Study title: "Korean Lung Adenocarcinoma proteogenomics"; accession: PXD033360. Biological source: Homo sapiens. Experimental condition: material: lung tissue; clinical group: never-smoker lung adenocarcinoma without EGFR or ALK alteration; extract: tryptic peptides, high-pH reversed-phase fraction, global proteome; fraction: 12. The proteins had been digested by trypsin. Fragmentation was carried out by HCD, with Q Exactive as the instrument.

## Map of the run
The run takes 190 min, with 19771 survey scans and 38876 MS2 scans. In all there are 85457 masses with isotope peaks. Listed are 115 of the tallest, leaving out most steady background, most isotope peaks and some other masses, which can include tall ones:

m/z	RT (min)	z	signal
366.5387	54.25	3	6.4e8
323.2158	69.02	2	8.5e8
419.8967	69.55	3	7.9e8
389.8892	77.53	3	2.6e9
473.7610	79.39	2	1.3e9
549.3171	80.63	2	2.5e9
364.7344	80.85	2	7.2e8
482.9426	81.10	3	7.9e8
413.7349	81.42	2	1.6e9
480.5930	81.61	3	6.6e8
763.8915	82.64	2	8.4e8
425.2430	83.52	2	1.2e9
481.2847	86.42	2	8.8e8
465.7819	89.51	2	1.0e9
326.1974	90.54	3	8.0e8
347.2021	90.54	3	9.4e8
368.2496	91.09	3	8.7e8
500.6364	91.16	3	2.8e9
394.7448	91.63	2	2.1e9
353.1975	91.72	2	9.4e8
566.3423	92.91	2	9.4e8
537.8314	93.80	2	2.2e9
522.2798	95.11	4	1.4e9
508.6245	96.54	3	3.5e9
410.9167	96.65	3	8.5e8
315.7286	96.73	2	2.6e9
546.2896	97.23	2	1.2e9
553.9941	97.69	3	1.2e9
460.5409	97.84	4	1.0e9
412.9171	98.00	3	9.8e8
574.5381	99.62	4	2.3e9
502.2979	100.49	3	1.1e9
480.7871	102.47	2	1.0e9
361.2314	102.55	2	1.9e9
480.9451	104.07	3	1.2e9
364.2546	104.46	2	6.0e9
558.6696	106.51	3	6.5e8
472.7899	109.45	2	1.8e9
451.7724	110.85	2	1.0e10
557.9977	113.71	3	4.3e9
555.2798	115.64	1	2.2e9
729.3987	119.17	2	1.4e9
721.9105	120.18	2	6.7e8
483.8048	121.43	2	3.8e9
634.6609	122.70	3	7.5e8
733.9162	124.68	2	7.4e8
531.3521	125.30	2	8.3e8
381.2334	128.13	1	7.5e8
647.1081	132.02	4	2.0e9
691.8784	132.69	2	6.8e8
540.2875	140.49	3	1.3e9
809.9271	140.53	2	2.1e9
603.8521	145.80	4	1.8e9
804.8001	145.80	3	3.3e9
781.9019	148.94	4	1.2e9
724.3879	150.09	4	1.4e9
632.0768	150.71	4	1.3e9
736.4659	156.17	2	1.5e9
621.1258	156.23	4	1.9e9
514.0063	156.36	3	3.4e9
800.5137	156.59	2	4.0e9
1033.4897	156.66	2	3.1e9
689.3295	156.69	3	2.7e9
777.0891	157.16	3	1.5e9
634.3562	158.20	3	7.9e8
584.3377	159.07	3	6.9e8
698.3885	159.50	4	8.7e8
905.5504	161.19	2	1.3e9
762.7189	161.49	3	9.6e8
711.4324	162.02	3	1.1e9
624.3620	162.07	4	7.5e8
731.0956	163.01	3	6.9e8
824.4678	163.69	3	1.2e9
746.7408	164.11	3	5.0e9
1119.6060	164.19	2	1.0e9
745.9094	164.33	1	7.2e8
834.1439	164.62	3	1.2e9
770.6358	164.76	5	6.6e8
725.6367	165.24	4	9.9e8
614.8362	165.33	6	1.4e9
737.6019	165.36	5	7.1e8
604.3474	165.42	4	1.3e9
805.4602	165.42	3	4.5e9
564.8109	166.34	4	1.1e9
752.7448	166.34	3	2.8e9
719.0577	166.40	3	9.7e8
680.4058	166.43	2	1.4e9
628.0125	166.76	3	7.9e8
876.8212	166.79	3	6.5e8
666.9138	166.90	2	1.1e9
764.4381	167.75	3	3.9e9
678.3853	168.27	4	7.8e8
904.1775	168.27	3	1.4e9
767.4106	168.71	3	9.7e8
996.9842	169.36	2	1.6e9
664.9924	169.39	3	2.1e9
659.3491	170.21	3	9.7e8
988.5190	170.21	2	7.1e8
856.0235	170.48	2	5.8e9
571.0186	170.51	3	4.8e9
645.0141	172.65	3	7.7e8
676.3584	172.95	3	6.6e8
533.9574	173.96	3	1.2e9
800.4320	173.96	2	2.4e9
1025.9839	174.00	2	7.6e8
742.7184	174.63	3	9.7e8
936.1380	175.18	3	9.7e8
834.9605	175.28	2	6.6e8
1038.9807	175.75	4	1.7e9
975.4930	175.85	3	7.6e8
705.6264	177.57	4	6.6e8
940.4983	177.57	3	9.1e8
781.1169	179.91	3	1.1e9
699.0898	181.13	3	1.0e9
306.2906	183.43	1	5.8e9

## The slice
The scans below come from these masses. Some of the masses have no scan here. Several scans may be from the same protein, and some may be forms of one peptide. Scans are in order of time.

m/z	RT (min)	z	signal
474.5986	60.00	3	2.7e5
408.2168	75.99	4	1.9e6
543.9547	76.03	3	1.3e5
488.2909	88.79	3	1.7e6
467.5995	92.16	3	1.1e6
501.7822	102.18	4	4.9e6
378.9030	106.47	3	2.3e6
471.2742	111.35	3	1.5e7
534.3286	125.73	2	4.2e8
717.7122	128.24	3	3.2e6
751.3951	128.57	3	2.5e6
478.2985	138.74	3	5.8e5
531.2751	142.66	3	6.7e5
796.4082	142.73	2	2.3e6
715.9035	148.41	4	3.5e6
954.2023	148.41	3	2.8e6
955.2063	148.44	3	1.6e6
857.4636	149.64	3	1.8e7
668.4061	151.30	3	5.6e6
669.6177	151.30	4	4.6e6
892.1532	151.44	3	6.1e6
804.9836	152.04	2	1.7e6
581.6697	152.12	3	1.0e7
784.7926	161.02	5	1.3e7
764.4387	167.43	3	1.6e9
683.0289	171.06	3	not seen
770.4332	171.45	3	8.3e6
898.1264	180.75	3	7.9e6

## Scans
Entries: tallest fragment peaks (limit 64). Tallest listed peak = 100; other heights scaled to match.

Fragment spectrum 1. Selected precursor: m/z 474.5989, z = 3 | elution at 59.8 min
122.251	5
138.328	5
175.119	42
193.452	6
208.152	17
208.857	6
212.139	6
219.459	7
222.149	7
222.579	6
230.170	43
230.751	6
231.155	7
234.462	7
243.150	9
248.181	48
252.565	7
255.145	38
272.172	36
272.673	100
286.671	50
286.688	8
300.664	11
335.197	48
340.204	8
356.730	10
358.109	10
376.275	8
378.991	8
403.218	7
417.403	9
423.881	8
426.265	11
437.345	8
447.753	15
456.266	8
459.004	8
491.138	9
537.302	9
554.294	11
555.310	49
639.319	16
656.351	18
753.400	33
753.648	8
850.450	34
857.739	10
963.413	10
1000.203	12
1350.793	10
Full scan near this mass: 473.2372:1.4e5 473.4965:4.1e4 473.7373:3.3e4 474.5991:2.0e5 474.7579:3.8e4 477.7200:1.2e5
Possible sequences:
#1 (+229.16)-RGEPPQQQPR 0.99
Fragment matches: 175.119 = y1, 222.149 = b2^2+, 230.170 = whole tag, 255.145 = y2-NH3, 272.172 = y2, 286.671 = b3^2+, 335.197 = b4^2+, 426.265 = b2-NH3, 447.753 = b6^2+, 555.310 = b3-NH3, 639.319 = y5-NH3, 656.351 = y5, 753.400 = y6, 850.450 = y7

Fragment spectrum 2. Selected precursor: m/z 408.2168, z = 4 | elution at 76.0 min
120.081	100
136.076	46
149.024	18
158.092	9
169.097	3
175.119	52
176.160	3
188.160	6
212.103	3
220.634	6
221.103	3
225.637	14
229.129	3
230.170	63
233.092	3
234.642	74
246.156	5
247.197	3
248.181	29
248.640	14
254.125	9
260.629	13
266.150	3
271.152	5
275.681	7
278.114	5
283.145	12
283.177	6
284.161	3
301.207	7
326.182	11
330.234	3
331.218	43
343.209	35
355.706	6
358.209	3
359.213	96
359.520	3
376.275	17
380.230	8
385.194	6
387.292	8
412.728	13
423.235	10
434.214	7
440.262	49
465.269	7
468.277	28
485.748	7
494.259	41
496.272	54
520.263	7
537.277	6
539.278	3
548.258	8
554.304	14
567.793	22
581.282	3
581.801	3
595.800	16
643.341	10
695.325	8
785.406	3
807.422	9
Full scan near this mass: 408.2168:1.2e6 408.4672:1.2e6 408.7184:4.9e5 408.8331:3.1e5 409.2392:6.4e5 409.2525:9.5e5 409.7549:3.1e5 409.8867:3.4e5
Possible sequences:
#1 (+229.16)-EHFYNRNPPAR 0.99
Fragment matches: 120.081 = immonium F, 136.076 = immonium Y, 158.092 = y1-NH3, 169.097 = internal PA, 175.119 = y1, 212.103 = internal NP, 220.634 = y4^2+, 229.129 = y2-NH3, 230.170 = whole tag, 246.156 = y2, 248.640 = b2^2+, 266.150 = internal PPA, 271.152 = internal NR, 278.114 = internal YN, 326.182 = y3-NH3, 331.218 = a1, 343.209 = y3, 355.706 = y6^2+, 359.213 = b1, 359.520 = b6^3+, 385.194 = internal NRN, 412.728 = y7^2+, 423.235 = y4-NH3, 434.214 = internal YNR, 440.262 = y4, 468.277 = a2, 485.748 = y8-NH3^2+, 494.259 = y8^2+, 496.272 = b2, 537.277 = y5-NH3, 548.258 = internal YNRN, 554.304 = y5, 567.793 = y9^2+, 581.282 = internal FYNR, 595.800 = b7^2+, 643.341 = b3, 807.422 = y7-NH3

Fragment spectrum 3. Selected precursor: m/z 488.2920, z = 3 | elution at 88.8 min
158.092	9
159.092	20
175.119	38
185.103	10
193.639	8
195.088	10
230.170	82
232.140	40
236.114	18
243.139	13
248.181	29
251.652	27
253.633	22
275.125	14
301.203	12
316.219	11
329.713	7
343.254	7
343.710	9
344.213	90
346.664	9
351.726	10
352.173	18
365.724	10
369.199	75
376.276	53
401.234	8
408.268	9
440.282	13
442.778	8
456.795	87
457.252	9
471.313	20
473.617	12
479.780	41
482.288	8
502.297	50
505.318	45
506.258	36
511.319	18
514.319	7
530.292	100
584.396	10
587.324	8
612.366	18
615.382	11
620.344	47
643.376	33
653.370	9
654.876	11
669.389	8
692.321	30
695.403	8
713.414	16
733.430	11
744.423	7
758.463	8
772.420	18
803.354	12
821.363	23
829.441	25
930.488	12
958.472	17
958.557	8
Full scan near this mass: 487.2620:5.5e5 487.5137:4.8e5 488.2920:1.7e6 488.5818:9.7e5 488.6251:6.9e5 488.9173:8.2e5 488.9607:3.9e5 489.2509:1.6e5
Possible sequences:
#1 (+229.16)-RAATTLDEK(+229.16) 0.98
Fragment matches: 193.639 = b1^2+, 230.170 = whole tag, 365.724 = b5^2+, 376.276 = y1, 440.282 = b2-NH3, 479.780 = b7^2+, 482.288 = precursor-H2O^3+, 505.318 = y2, 511.319 = b3-NH3, 612.366 = b4-NH3, 620.344 = y3, 713.414 = b5-NH3, 733.430 = y4, 958.557 = b7
Probable second peptide in the scan: (+229.16)-NWLEGEHHGR (3+, m/z 488.58): 175.119 = y1, 232.140 = y2, 369.199 = y3, 506.258 = y4, 530.292 = b2, 643.376 = b3, 692.321 = y6, 772.420 = b4, 821.363 = y7, 829.441 = b5

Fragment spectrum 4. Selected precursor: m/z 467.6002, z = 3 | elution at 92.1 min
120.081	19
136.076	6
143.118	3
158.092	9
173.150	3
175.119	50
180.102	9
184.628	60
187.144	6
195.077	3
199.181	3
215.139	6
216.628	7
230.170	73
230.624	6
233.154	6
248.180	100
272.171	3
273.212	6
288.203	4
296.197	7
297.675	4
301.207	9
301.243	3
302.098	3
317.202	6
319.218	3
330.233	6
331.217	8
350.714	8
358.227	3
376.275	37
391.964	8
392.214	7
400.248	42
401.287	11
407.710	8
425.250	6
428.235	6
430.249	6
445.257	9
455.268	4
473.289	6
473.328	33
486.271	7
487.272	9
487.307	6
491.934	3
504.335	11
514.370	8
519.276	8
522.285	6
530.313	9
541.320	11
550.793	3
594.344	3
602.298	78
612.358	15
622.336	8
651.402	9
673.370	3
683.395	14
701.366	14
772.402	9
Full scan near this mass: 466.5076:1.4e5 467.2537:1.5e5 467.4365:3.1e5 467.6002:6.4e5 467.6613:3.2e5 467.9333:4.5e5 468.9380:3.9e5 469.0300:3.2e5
Possible sequences:
#1 (+229.16)-AEGDVAALNRR 0.99
Fragment matches: 158.092 = y1-NH3, 175.119 = y1, 230.170 = whole tag, 273.212 = a1, 301.207 = b1, 302.098 = internal EGD, 331.217 = y2, 350.714 = y6^2+, 400.248 = y7^2+, 428.235 = y3-NH3, 430.249 = b2, 455.268 = internal ALNR, 486.271 = y9^2+, 487.272 = b3, 541.320 = y4-NH3, 550.793 = y10^2+, 602.298 = b4, 612.358 = y5-NH3, 673.370 = a5, 683.395 = y6-NH3, 701.366 = b5, 772.402 = b6

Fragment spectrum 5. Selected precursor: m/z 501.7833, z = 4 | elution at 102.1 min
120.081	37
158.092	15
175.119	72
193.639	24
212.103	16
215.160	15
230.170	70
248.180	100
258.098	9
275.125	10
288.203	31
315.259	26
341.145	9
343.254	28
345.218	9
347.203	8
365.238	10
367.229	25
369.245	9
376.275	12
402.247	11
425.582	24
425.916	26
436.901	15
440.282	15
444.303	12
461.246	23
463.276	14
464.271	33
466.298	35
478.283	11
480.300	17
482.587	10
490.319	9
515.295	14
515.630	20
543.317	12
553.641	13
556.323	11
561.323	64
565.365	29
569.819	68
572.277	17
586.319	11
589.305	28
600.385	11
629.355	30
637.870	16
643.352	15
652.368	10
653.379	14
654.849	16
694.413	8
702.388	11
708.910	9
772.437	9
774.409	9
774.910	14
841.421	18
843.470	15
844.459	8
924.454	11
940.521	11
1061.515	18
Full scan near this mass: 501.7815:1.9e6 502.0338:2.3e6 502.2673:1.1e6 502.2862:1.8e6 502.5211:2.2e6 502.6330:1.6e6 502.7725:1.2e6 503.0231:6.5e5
Possible sequences:
#1 (+229.16)-RAPYARPNFLQNTAR 0.99
Fragment matches: 120.081 = immonium F, 158.092 = y1-NH3, 175.119 = y1, 193.639 = b1^2+, 230.170 = whole tag, 347.203 = y3, 440.282 = b2-NH3, 461.246 = y4, 464.271 = b6-NH3^2+, 515.295 = b11^3+, 515.630 = b11^3+ iso1, 569.819 = b8-NH3^2+, 572.277 = y5-NH3, 589.305 = y5, 643.352 = b9-NH3^2+, 702.388 = y6, 772.437 = b11^2+, 774.409 = y13^2+, 774.910 = y13^2+ iso1

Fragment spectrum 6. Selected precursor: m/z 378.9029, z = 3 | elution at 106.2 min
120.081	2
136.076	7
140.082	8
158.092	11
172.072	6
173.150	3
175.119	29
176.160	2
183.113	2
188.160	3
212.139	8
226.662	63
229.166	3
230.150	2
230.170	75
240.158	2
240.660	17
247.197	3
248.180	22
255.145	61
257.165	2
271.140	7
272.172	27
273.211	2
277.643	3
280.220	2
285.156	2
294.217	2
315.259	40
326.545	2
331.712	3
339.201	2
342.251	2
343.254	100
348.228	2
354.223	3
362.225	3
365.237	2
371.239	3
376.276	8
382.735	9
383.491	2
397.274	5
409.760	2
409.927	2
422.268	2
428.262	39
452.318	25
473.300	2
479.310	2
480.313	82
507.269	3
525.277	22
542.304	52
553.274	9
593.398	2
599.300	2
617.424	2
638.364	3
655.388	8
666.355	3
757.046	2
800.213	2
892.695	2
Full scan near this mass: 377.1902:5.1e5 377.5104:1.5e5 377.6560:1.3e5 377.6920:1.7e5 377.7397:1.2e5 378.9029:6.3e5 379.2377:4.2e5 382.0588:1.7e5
Possible sequences:
#1 (+229.16)-LHLNGVPR 0.99
Fragment matches: 158.092 = y1-NH3, 172.072 = internal NG, 175.119 = y1, 230.170 = whole tag, 240.660 = b2^2+, 255.145 = y2-NH3, 271.140 = internal NGV, 272.172 = y2, 285.156 = internal LNG, 315.259 = a1, 343.254 = b1, 354.223 = b4^2+, 371.239 = y3, 382.735 = b5^2+, 428.262 = y4, 452.318 = a2, 480.313 = b2, 525.277 = y5-NH3, 542.304 = y5, 593.398 = b3, 638.364 = y6-NH3, 655.388 = y6

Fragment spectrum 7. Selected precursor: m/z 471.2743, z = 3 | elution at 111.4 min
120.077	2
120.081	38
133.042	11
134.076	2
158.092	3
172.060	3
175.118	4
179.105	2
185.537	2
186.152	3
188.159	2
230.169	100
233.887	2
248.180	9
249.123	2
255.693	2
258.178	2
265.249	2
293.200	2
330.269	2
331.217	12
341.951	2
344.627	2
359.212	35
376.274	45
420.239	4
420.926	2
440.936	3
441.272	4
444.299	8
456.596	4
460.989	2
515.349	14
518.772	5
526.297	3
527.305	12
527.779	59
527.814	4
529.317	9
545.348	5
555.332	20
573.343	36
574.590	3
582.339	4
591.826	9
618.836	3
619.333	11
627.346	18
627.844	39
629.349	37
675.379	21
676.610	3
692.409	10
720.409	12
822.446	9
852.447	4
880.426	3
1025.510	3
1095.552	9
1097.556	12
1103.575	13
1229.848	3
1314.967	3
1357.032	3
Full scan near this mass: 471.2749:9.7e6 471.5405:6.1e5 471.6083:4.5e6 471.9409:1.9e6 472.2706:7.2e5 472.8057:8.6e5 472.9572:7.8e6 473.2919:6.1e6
Possible sequences:
#1 (+229.16)-ELTFC(+57.02)RK(+229.16) 0.95
Fragment matches: 120.081 = immonium F, 133.042 = immonium C(cam), 230.169 = whole tag, 249.123 = internal TF, 258.178 = y2-NH3^2+, 331.217 = a1, 359.212 = b1, 376.274 = y1, 420.239 = y4^2+, 444.299 = a2, 515.349 = y2-NH3, 518.772 = b6^2+, 527.305 = y6^2+, 545.348 = a3, 555.332 = b3-H2O, 573.343 = b3, 675.379 = y3-NH3, 692.409 = y3, 720.409 = b4, 822.446 = y4-NH3

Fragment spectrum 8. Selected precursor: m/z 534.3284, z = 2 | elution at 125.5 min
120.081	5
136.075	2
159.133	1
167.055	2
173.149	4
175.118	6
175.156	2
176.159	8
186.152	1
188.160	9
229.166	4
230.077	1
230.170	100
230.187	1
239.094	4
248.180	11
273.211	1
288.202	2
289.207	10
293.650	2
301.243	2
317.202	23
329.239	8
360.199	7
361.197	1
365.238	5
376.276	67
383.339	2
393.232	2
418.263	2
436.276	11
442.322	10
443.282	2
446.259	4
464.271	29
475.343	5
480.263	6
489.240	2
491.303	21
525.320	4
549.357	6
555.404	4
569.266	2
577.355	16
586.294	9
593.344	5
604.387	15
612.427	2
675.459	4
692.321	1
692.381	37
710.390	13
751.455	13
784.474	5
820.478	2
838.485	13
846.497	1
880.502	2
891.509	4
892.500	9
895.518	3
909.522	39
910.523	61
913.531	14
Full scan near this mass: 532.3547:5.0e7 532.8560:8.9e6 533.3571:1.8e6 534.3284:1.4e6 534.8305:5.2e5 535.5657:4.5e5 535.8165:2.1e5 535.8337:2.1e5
Possible sequences: no reliable match

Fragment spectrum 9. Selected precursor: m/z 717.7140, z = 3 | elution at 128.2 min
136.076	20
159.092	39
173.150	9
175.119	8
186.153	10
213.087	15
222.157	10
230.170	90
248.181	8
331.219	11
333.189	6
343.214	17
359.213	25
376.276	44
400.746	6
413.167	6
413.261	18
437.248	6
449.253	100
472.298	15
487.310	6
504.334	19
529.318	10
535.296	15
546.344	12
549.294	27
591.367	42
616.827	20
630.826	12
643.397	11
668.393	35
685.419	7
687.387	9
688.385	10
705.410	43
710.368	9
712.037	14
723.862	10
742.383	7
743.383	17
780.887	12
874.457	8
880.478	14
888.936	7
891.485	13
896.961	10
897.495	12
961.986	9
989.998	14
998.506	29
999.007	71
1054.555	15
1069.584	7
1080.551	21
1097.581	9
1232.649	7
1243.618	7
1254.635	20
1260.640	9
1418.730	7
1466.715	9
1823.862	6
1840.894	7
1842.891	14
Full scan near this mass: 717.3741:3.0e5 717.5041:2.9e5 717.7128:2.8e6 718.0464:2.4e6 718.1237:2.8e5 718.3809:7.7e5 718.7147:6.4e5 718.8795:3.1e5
Possible sequences:
#1 (+229.16)-ELGRPDAEYWNSQK(+229.16) 0.99
Fragment matches: 136.076 = immonium Y, 159.092 = immonium W, 213.087 = internal PD, 230.170 = whole tag, 331.219 = a1, 343.214 = b4^2+, 359.213 = b1, 376.276 = y1, 413.167 = internal PDAE, 437.248 = y5-H2O^2+, 449.253 = b6^2+, 472.298 = b2, 487.310 = y2-NH3, 504.334 = y2, 529.318 = b3, 549.294 = b8^2+, 591.367 = y3, 630.826 = b9^2+, 668.393 = b4-NH3, 685.419 = b4, 688.385 = y4-NH3, 705.410 = y4, 712.037 = precursor-NH3^3+, 723.862 = b10^2+, 780.887 = b11^2+, 874.457 = y5-NH3, 880.478 = b6-NH3, 891.485 = y5, 896.961 = y13^2+, 897.495 = b6, 1054.555 = y6, 1069.584 = a8, 1080.551 = b8-NH3, 1097.581 = b8, 1232.649 = a9, 1243.618 = b9-NH3, 1254.635 = y8, 1260.640 = b9, 1466.715 = y10

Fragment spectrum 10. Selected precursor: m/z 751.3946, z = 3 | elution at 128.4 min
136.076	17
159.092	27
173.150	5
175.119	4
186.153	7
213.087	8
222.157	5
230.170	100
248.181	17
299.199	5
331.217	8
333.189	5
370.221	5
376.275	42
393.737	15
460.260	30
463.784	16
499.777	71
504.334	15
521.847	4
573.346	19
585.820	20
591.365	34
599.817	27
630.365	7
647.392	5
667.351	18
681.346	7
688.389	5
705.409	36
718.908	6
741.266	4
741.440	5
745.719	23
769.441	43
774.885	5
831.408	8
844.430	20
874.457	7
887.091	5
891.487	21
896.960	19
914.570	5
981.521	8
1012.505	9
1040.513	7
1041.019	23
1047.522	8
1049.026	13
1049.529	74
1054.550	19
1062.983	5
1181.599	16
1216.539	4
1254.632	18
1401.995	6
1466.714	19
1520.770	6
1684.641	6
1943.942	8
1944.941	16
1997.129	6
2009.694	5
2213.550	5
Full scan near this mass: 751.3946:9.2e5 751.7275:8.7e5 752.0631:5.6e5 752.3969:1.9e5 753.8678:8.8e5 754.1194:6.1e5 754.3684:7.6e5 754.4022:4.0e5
Relative to scan 9, this peptide measures about 101.04 Da heavier. The peaks in common include that scan's y2, y3, y4, y5, y6, y8, y10 and y13^2+. Moved by the same mass, divided by the ion's charge: that scan's b1 to 460.260 (b2 here), b2 to 573.346 (b3 here), b3 to 630.365 (b4 here), b4^2+ to 393.737 (b5^2+ here), b6^2+ to 499.777 (b7^2+ here).
Possible sequences:
#1 (+229.16)-TELGRPDAEYWNSQK(+229.16) 0.99
Fragment matches: 136.076 = immonium Y, 159.092 = immonium W, 213.087 = internal PD, 230.170 = whole tag, 331.217 = b1, 376.275 = y1, 393.737 = b5^2+, 460.260 = b2, 499.777 = b7^2+, 504.334 = y2, 573.346 = b3, 591.365 = y3, 599.817 = b9^2+, 630.365 = b4, 681.346 = b10^2+, 688.389 = y4-NH3, 705.409 = y4, 745.719 = precursor-NH3^3+, 769.441 = b5-NH3, 831.408 = b12^2+, 874.457 = y5-NH3, 891.487 = y5, 896.960 = y13^2+, 981.521 = b7-NH3, 1054.550 = y6, 1181.599 = b9-NH3, 1254.632 = y8, 1466.714 = y10

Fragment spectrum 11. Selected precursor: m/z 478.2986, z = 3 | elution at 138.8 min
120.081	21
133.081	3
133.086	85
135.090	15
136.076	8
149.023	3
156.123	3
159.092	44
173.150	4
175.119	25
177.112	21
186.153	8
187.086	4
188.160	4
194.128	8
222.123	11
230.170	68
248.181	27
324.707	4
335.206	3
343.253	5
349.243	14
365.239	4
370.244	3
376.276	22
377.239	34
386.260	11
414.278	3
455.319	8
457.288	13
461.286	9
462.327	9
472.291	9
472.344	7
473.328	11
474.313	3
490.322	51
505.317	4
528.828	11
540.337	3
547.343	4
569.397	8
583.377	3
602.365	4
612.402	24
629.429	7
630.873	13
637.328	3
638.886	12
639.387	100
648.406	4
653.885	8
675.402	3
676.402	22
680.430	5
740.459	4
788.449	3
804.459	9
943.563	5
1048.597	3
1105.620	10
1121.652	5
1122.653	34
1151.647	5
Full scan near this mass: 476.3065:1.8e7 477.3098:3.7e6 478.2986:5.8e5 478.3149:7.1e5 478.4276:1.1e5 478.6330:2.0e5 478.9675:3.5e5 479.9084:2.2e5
Possible sequences:
#1 (+229.16)-FLWQPK(+229.16)R 0.95
Fragment matches: 120.081 = immonium F, 159.092 = immonium W, 175.119 = y1, 230.170 = whole tag, 349.243 = a1, 377.239 = b1, 462.327 = a2, 472.291 = y5^2+, 490.322 = b2, 528.828 = y6^2+, 583.377 = internal QPK(+229.16), 612.402 = y3-NH3, 629.429 = y3, 648.406 = a3, 676.402 = b3, 740.459 = y4-NH3, 804.459 = b4, 943.563 = y5

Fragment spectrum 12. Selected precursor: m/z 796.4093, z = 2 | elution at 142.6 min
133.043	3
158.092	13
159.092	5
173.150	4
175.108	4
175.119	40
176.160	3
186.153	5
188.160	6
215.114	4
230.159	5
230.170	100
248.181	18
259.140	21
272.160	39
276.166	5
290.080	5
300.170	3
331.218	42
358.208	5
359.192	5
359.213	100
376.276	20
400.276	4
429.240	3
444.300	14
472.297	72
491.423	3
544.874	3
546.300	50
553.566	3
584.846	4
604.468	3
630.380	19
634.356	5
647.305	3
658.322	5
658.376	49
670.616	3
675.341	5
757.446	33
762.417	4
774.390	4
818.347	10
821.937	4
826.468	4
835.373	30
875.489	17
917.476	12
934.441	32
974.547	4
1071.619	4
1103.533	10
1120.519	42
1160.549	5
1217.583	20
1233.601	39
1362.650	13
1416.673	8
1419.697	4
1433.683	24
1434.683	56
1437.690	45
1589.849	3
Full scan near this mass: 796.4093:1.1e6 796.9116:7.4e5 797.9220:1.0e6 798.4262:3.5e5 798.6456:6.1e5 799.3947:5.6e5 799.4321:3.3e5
Possible sequences:
#1 (+229.16)-ELWVC(+57.02)EGGGVTR 0.99
Fragment matches: 133.043 = immonium C(cam), 158.092 = y1-NH3, 159.092 = immonium W, 175.119 = y1, 230.170 = whole tag, 259.140 = y2-NH3, 276.166 = y2, 290.080 = internal C(+57.02)E, 300.170 = internal LW, 331.218 = a1, 358.208 = y3-NH3, 359.213 = b1, 444.300 = a2, 472.297 = b2, 546.300 = y6, 630.380 = a3, 658.322 = y7-NH3, 658.376 = b3, 675.341 = y7, 757.446 = b4, 818.347 = y8-NH3, 835.373 = y8, 917.476 = b5, 934.441 = y9, 1103.533 = b7, 1120.519 = y10, 1217.583 = b9, 1233.601 = y11

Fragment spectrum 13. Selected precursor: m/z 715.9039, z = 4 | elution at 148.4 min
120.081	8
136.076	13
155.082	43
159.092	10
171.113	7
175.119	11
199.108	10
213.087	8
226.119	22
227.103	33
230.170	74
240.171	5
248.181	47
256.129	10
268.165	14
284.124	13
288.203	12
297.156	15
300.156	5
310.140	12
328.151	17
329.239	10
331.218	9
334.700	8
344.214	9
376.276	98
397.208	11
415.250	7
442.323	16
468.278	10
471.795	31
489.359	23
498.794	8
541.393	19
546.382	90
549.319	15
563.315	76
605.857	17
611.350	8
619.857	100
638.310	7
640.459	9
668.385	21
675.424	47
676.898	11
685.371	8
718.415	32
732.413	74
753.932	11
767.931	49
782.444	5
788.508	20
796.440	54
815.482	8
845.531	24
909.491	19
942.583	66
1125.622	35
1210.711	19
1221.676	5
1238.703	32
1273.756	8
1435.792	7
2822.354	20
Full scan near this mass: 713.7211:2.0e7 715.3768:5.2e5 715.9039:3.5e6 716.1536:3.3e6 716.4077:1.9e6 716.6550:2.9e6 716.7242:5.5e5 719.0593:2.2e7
Possible sequences:
#1 (+229.16)-QNRPSLAELPQAGPETPGLEGLK(+229.16) 0.95
Fragment matches: 155.082 = internal GP, 171.113 = internal GL, 199.108 = internal TP, 226.119 = internal PQ, 227.103 = internal PE, 230.170 = whole tag, 256.129 = internal TPG, 268.165 = internal PGL, 284.124 = internal GPE, 297.156 = internal PQA, 300.156 = internal GLE, 310.140 = internal PET-H2O, 328.151 = internal PET, 376.276 = y1, 397.208 = internal PGLE, 471.795 = y7^2+, 489.359 = y2, 498.794 = b7^2+, 546.382 = y3, 563.315 = b8^2+, 611.350 = b3-NH3, 619.857 = b9^2+, 668.385 = b10^2+, 675.424 = y4, 732.413 = b11^2+, 767.931 = b12^2+, 788.508 = y5, 796.440 = b13^2+, 845.531 = y6, 909.491 = b15^2+, 942.583 = y7, 1125.622 = b8, 1210.711 = a9, 1221.676 = b9-NH3, 1238.703 = b9

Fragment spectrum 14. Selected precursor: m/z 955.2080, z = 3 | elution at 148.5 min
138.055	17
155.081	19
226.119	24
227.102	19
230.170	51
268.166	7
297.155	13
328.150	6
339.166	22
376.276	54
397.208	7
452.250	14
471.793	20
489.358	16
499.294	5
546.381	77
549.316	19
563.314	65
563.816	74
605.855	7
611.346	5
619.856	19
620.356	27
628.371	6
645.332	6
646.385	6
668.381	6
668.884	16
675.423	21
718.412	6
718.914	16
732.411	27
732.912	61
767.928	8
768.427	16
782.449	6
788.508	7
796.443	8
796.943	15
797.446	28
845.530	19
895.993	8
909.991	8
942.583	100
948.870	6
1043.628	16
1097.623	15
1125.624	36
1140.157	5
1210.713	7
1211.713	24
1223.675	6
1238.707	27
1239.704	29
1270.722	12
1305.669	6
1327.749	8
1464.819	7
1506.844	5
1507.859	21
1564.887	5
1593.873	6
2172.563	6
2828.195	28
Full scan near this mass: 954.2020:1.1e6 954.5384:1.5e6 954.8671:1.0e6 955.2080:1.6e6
Possible sequences:
#1 (+229.16)-QNRPSLAELPQAGPETPGLEGLK(+229.16) as its M+3 isotope 0.99
Fragment matches: 155.081 = internal GP, 226.119 = internal PQ, 227.102 = internal PE, 230.170 = whole tag, 268.166 = internal PGL, 297.155 = internal PQA, 328.150 = internal PET, 376.276 = y1, 397.208 = internal PGLE, 471.793 = y7^2+, 489.358 = y2, 546.381 = y3, 563.314 = b8^2+, 563.816 = b8^2+ iso1, 611.346 = b3-NH3, 619.856 = b9^2+, 620.356 = b9^2+ iso1, 628.371 = b3, 668.381 = b10^2+, 668.884 = b10^2+ iso1, 675.423 = y4, 732.411 = b11^2+, 732.912 = b11^2+ iso1, 767.928 = b12^2+, 768.427 = b12^2+ iso1, 788.508 = y5, 796.443 = b13^2+, 796.943 = b13^2+ iso1, 797.446 = b13^2+ iso2, 845.530 = y6, 942.583 = y7, 1043.628 = y8, 1097.623 = a8, 1125.624 = b8, 1210.713 = a9, 1211.713 = a9 iso1, 1238.707 = b9, 1239.704 = b9 iso1

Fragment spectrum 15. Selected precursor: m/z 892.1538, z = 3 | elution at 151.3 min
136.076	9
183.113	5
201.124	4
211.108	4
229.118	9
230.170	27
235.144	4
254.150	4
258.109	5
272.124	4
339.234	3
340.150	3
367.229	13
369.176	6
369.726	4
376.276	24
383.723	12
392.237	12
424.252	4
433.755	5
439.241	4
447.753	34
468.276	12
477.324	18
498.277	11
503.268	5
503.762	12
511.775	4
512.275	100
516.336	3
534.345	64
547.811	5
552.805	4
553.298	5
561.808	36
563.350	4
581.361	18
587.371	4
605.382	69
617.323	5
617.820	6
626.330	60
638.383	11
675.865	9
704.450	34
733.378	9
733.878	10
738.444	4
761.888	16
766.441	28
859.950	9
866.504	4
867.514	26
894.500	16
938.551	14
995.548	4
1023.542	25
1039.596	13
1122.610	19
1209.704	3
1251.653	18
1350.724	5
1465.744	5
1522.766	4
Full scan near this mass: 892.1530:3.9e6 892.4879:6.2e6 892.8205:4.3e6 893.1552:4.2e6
Possible sequences:
#1 (+229.16)-HTLGQQEVEVDGLTAYVAGTK(+229.16) 0.99
Fragment matches: 136.076 = immonium Y, 201.124 = internal EV-CO, 211.108 = internal EV-H2O, 229.118 = internal EV, 230.170 = whole tag, 258.109 = internal QE, 272.124 = internal VDG, 339.234 = a1, 367.229 = b1, 376.276 = y1, 383.723 = b5^2+, 439.241 = b6-NH3^2+, 447.753 = b6^2+, 468.276 = b2, 477.324 = y2, 503.268 = b7-H2O^2+, 503.762 = b7-NH3^2+, 512.275 = b7^2+, 516.336 = y3-H2O, 534.345 = y3, 552.805 = b8-H2O^2+, 553.298 = b8-NH3^2+, 561.808 = b8^2+, 563.350 = b3-H2O, 581.361 = b3, 587.371 = y4-H2O, 605.382 = y4, 617.323 = b9-H2O^2+, 617.820 = b9-NH3^2+, 626.330 = b9^2+, 638.383 = b4, 675.865 = b10^2+, 704.450 = y5, 733.378 = b11^2+, 733.878 = b11^2+ iso1, 738.444 = a5, 761.888 = b12^2+, 766.441 = b5, 859.950 = b14-H2O^2+, 866.504 = a6, 867.514 = y6, 894.500 = b6, 938.551 = y7, 995.548 = a7, 1023.542 = b7, 1039.596 = y8, 1122.610 = b8, 1209.704 = y10, 1251.653 = b9, 1350.724 = b10, 1465.744 = b11, 1522.766 = b12

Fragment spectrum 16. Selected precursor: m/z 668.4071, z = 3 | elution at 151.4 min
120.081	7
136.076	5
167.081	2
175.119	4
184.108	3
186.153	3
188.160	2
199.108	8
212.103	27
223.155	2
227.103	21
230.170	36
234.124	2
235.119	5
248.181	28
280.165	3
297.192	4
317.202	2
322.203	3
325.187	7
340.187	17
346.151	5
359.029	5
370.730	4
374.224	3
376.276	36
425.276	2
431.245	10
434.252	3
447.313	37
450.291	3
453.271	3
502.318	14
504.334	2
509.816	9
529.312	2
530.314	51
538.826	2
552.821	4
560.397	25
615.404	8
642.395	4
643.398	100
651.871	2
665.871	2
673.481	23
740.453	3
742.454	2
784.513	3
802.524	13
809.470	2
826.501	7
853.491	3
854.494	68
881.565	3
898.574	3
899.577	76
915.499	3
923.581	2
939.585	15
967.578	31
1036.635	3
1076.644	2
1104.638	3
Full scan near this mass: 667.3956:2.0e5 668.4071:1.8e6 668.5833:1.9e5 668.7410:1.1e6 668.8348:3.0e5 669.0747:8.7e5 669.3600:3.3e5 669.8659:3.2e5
Possible sequences:
#1 (+229.16)-SGGVLPNIHPELLAK(+229.16) 0.99
Fragment matches: 184.108 = internal PN-CO, 199.108 = internal PE-CO, 212.103 = internal PN, 227.103 = internal PE, 230.170 = whole tag, 235.119 = internal HP, 317.202 = b1, 325.187 = internal LPN, 340.187 = internal PEL, 374.224 = b2, 376.276 = y1, 431.245 = b3, 447.313 = y2, 450.291 = y6^2+, 453.271 = internal PELL, 502.318 = a4, 509.816 = y7-H2O^2+, 530.314 = b4, 552.821 = b9^2+, 560.397 = y3, 615.404 = a5, 643.398 = b5, 665.871 = b11^2+, 673.481 = y4, 740.453 = b6, 784.513 = y5-H2O, 802.524 = y5, 826.501 = a7, 854.494 = b7, 881.565 = y6-H2O, 899.577 = y6, 939.585 = a8, 967.578 = b8, 1036.635 = y7, 1076.644 = a9, 1104.638 = b9

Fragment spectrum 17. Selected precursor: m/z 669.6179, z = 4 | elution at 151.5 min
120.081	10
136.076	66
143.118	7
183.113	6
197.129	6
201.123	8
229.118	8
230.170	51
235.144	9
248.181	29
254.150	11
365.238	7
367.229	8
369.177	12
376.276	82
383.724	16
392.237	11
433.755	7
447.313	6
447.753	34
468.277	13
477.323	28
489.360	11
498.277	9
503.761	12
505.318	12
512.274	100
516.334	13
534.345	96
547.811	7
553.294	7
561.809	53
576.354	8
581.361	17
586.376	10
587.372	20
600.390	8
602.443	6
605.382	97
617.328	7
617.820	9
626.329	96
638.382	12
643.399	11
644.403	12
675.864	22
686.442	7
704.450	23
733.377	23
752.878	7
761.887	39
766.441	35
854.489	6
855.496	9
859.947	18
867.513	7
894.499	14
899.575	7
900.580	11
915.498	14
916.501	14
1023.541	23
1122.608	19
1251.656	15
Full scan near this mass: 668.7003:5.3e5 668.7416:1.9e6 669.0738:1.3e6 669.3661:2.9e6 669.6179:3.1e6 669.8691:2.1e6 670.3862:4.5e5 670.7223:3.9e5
Possible sequences:
#1 (+229.16)-HTLGQQEVEVDGLTAYVAGTK(+229.16) as its M+1 isotope 0.99
Fragment matches: 136.076 = immonium Y, 201.123 = internal EV-CO, 229.118 = internal EV, 230.170 = whole tag, 367.229 = b1, 376.276 = y1, 383.724 = b5^2+, 447.753 = b6^2+, 468.277 = b2, 477.323 = y2, 503.761 = b7-NH3^2+, 512.274 = b7^2+, 516.334 = y3-H2O, 534.345 = y3, 553.294 = b8-NH3^2+, 561.809 = b8^2+, 581.361 = b3, 587.372 = y4-H2O, 605.382 = y4, 617.328 = b9-H2O^2+, 617.820 = b9-NH3^2+, 626.329 = b9^2+, 638.382 = b4, 675.864 = b10^2+, 686.442 = y5-H2O, 704.450 = y5, 733.377 = b11^2+, 752.878 = b12-H2O^2+, 761.887 = b12^2+, 766.441 = b5, 859.947 = b14-H2O^2+, 867.513 = y6, 894.499 = b6, 1023.541 = b7, 1122.608 = b8, 1251.656 = b9

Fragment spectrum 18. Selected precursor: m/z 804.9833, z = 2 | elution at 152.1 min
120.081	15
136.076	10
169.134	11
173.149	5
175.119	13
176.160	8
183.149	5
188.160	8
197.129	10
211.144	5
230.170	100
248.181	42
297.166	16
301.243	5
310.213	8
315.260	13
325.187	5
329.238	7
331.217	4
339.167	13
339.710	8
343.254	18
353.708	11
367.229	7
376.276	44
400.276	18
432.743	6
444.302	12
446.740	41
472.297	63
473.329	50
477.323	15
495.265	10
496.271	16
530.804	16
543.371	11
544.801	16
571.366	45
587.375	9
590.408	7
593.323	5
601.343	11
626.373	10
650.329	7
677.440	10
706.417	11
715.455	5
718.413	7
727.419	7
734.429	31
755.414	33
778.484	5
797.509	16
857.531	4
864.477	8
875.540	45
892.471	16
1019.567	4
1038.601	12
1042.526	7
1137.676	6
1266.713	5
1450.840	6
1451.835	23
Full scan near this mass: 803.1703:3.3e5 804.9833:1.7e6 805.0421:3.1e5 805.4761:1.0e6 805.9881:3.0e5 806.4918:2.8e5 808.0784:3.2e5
Possible sequences:
#1 (+229.16)-LEVYPTSLTK(+229.16) 0.99
Fragment matches: 136.076 = immonium Y, 230.170 = whole tag, 315.260 = a1, 343.254 = b1, 376.276 = y1, 444.302 = a2, 472.297 = b2, 477.323 = y2, 543.371 = a3, 571.366 = b3, 590.408 = y3, 677.440 = y4, 734.429 = b4, 778.484 = y5, 857.531 = y6-H2O, 875.540 = y6, 1019.567 = b7, 1038.601 = y7, 1137.676 = y8, 1266.713 = y9

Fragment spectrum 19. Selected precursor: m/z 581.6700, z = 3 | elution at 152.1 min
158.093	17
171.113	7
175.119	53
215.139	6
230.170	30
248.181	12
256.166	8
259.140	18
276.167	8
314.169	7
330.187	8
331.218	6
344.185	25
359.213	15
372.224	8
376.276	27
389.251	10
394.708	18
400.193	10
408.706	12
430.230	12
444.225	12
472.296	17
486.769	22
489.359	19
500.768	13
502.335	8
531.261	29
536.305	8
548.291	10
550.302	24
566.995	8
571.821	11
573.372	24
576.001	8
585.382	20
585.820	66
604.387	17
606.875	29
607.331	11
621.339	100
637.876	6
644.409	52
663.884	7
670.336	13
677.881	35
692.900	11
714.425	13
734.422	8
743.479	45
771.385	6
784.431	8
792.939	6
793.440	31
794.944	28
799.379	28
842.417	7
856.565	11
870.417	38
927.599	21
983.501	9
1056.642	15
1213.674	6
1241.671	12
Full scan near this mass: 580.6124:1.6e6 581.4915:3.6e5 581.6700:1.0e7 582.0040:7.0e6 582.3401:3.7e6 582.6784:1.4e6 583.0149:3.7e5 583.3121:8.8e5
Possible sequences:
#1 (+229.16)-EGDREAIVAALLTR 0.99
Fragment matches: 158.093 = y1-NH3, 171.113 = internal VA, 175.119 = y1, 215.139 = internal LT, 230.170 = whole tag, 256.166 = internal AAL, 259.140 = y2-NH3, 276.167 = y2, 314.169 = internal EAI, 331.218 = a1, 344.185 = b4^2+, 359.213 = b1, 372.224 = y3-NH3, 389.251 = y3, 400.193 = b5-NH3^2+, 408.706 = b5^2+, 444.225 = b6^2+, 500.768 = b7^2+, 502.335 = y4, 531.261 = b3, 550.302 = b8^2+, 573.372 = y5, 576.001 = precursor-NH3^3+, 585.820 = b9^2+, 606.875 = y11^2+, 621.339 = b10^2+, 644.409 = y6, 670.336 = b4-NH3, 677.881 = b11^2+, 692.900 = y13^2+, 734.422 = b12^2+, 743.479 = y7, 799.379 = b5-NH3, 856.565 = y8, 870.417 = b6-NH3, 927.599 = y9, 983.501 = b7-NH3, 1056.642 = y10, 1213.674 = a10, 1241.671 = b10

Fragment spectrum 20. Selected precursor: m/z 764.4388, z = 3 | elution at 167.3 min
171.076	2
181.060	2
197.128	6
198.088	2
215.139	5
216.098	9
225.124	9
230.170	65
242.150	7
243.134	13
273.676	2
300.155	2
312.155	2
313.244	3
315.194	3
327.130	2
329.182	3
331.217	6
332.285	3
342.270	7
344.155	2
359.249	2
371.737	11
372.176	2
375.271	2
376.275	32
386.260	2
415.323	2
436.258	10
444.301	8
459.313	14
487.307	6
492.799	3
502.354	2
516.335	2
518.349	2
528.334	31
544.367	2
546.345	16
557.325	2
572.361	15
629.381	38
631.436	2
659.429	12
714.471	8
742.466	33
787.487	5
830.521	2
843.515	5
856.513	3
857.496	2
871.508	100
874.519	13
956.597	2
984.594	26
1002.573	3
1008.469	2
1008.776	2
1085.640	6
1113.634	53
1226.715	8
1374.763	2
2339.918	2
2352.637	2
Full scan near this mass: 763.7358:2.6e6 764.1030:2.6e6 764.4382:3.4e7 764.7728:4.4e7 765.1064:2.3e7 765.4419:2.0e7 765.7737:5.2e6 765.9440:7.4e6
Possible sequences: unknown

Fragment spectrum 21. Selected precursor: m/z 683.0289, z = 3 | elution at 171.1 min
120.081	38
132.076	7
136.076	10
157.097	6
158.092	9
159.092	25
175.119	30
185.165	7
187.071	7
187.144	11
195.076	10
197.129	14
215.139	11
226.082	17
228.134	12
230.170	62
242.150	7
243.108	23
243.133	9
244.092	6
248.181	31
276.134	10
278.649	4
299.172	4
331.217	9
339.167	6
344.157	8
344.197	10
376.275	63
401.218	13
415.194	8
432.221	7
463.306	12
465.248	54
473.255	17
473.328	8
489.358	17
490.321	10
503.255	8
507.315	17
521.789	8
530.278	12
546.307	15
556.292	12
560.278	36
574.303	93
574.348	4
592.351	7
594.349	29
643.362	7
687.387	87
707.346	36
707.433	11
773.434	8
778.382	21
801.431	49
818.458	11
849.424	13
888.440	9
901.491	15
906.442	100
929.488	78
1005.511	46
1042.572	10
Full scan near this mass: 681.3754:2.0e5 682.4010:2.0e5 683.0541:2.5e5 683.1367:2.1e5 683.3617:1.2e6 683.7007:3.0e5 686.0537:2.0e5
Possible sequences:
#1 (+229.16)-ENTLNQLVGAAFGAAGQ(+0.98)R 0.98
Fragment matches: 120.081 = immonium F, 157.097 = internal VG, 158.092 = y1-NH3, 175.119 = y1, 187.071 = internal GQ(+0.98), 187.144 = internal TL-CO, 197.129 = internal TL-H2O, 215.139 = internal TL, 228.134 = internal LN, 230.170 = whole tag, 242.150 = internal QL, 243.108 = internal NQ, 276.134 = internal AFG, 299.172 = internal VGAA, 331.217 = a1, 344.157 = y3-NH3, 415.194 = y4-NH3, 432.221 = y4, 473.255 = b2, 503.255 = y5, 546.307 = a3, 556.292 = b3-H2O, 560.278 = y6, 574.303 = b3, 687.387 = b4, 707.346 = y7, 773.434 = a5, 778.382 = y8, 801.431 = b5, 849.424 = y9, 901.491 = a6, 906.442 = y10, 929.488 = b6, 1005.511 = y11, 1042.572 = b7

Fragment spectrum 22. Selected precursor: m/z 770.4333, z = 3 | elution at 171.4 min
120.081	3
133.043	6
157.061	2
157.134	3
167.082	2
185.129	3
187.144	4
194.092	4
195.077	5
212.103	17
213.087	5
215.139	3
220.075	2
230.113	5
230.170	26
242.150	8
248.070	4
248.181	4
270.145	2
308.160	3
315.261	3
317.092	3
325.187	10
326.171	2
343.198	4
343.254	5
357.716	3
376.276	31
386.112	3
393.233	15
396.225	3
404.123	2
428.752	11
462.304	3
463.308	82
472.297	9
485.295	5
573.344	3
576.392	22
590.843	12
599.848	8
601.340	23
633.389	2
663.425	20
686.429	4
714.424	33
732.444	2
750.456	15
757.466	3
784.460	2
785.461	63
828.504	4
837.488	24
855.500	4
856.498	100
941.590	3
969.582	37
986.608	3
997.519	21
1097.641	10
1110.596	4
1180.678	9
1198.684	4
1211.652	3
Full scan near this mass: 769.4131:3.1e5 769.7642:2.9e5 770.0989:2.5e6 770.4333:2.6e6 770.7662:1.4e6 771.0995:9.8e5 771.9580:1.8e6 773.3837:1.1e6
Possible sequences:
#1 (+229.16)-LEELAALQTLC(+57.02)SSSISK(+229.16) as its M+1 isotope 0.99
Fragment matches: 133.043 = immonium C(cam), 157.134 = internal LA-CO, 185.129 = internal LA, 187.144 = internal TL-CO, 212.103 = internal QT-H2O, 215.139 = internal TL, 220.075 = internal C(+57.02)S-CO, 230.113 = internal QT, 230.170 = whole tag, 242.150 = internal LQ, 248.070 = internal C(+57.02)S, 315.261 = a1, 325.187 = internal LQT-H2O, 343.198 = internal LQT, 343.254 = b1, 376.276 = y1, 463.308 = y2, 472.297 = b2, 573.344 = a3, 576.392 = y3, 601.340 = b3, 663.425 = y4, 686.429 = a4, 714.424 = b4, 732.444 = y5-H2O, 750.456 = y5, 757.466 = a5, 785.461 = b5, 828.504 = a6, 837.488 = y6, 856.498 = b6, 941.590 = a7, 969.582 = b7, 997.519 = y7, 1097.641 = b8, 1110.596 = y8, 1180.678 = b9-H2O, 1198.684 = b9, 1211.652 = y9

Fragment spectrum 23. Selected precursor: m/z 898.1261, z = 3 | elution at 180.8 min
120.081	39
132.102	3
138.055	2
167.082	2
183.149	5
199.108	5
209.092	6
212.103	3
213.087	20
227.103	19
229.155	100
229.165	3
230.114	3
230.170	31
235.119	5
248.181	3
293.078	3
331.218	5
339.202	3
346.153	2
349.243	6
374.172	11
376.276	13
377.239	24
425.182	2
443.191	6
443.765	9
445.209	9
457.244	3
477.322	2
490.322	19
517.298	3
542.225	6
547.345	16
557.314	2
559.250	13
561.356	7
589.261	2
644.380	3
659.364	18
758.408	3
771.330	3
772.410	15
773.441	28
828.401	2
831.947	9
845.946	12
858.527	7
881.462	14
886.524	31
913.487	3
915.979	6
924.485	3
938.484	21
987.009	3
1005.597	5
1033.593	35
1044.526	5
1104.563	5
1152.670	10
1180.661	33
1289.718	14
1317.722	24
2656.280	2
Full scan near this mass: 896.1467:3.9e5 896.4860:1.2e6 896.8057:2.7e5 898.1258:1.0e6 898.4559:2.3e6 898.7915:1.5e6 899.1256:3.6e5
Possible sequences:
#1 (+229.16)-FLGPEIFFHPEFANPDFTQPI 0.99
Fragment matches: 120.081 = immonium F, 132.102 = y1, 199.108 = internal PE-CO, 209.092 = internal PE-H2O, 212.103 = internal NP, 213.087 = internal PD, 227.103 = internal PE, 229.155 = y2, 230.114 = internal TQ, 230.170 = whole tag, 235.119 = internal HP, 339.202 = y3-H2O, 349.243 = a1, 374.172 = internal PEF, 377.239 = b1, 445.209 = internal PEFA, 490.322 = b2, 547.345 = b3, 559.250 = internal PEFAN, 589.261 = internal PDFTQ, 659.364 = b9^2+, 772.410 = b11^2+, 773.441 = b5, 845.946 = b12^2+, 858.527 = a6, 881.462 = b13^2+, 886.524 = b6, 938.484 = b14^2+, 987.009 = b15^2+, 1005.597 = a7, 1033.593 = b7, 1044.526 = b16^2+, 1152.670 = a8, 1180.661 = b8, 1289.718 = a9, 1317.722 = b9

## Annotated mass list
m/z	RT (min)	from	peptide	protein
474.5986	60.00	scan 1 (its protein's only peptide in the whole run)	(+229.16)-RGEPPQQQPR	SOWAHB (rests on one peptide)
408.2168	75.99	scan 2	(+229.16)-EHFYNRNPPAR	GALNT4
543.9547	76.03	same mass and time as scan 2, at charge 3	(+229.16)-EHFYNRNPPAR	GALNT4
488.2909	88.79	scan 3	(+229.16)-RAATTLDEK(+229.16)	DDX27
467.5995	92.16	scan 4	(+229.16)-AEGDVAALNRR	TPM4
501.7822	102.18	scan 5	(+229.16)-RAPYARPNFLQNTAR	GALNT4
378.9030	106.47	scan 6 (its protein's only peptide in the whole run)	(+229.16)-LHLNGVPR	CAPN7 (rests on one peptide)
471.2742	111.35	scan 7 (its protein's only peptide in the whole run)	(+229.16)-ELTFC(+57.02)RK(+229.16)	NUBP2 (rests on one peptide)
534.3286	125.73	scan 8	no label	-
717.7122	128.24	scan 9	(+229.16)-ELGRPDAEYWNSQK(+229.16)	HLA-DRB1 (or a close relative)
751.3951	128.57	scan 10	(+229.16)-TELGRPDAEYWNSQK(+229.16)	HLA-DRB1 (or a close relative)
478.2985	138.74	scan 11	(+229.16)-FLWQPK(+229.16)R	HLA-DRB1
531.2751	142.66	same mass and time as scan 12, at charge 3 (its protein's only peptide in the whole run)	(+229.16)-ELWVC(+57.02)EGGGVTR	ABCF3 (rests on one peptide)
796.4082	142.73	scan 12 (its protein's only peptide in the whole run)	(+229.16)-ELWVC(+57.02)EGGGVTR	ABCF3 (rests on one peptide)
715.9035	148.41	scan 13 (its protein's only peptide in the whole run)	(+229.16)-QNRPSLAELPQAGPETPGLEGLK(+229.16)	RIPK3 (rests on one peptide)
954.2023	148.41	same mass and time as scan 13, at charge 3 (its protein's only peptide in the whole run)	(+229.16)-QNRPSLAELPQAGPETPGLEGLK(+229.16)	RIPK3 (rests on one peptide)
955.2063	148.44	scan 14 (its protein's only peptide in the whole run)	(+229.16)-QNRPSLAELPQAGPETPGLEGLK(+229.16) as its M+3 isotope	RIPK3 (rests on one peptide)
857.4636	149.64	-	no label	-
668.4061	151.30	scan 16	(+229.16)-SGGVLPNIHPELLAK(+229.16)	MACROH2A1
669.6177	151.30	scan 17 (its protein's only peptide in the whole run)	(+229.16)-HTLGQQEVEVDGLTAYVAGTK(+229.16) as its M+1 isotope	AMDHD2 (rests on one peptide)
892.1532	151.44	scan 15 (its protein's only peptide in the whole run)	(+229.16)-HTLGQQEVEVDGLTAYVAGTK(+229.16)	AMDHD2 (rests on one peptide)
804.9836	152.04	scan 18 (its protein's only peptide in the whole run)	(+229.16)-LEVYPTSLTK(+229.16)	UGT2B10 (or a close relative) (rests on one peptide)
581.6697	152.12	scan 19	(+229.16)-EGDREAIVAALLTR	DDX27
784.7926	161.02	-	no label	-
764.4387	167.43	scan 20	no label	-
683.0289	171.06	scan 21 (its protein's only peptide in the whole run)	(+229.16)-ENTLNQLVGAAFGAAGQ(+0.98)R	ALDH6A1 (rests on one peptide)
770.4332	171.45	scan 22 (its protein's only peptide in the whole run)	(+229.16)-LEELAALQTLC(+57.02)SSSISK(+229.16) as its M+1 isotope	TMEM120B (rests on one peptide)
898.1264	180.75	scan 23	(+229.16)-FLGPEIFFHPEFANPDFTQPI	ACTR3

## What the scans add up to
- Scans 2 and 5: 2 peptides of Polypeptide N-acetylgalactosaminyltransferase 4 (GALNT4, Q8N4A0). These scans cover residues 367-381 and 392-402 of its 578 residues.
- Scans 3 and 19: 2 peptides of Probable ATP-dependent RNA helicase DDX27 (DDX27, Q96GQ7). These scans cover residues 81-89 and 416-429 of its 765 residues.
- Scans 9, 10 and 11: 3 peptides of HLA class II histocompatibility antigen, DRB1 beta chain (HLA-DRB1, P01911). These scans cover residues 36-42 and 80-94 of its 266 residues. 2 of the peptides could also come from a close relative.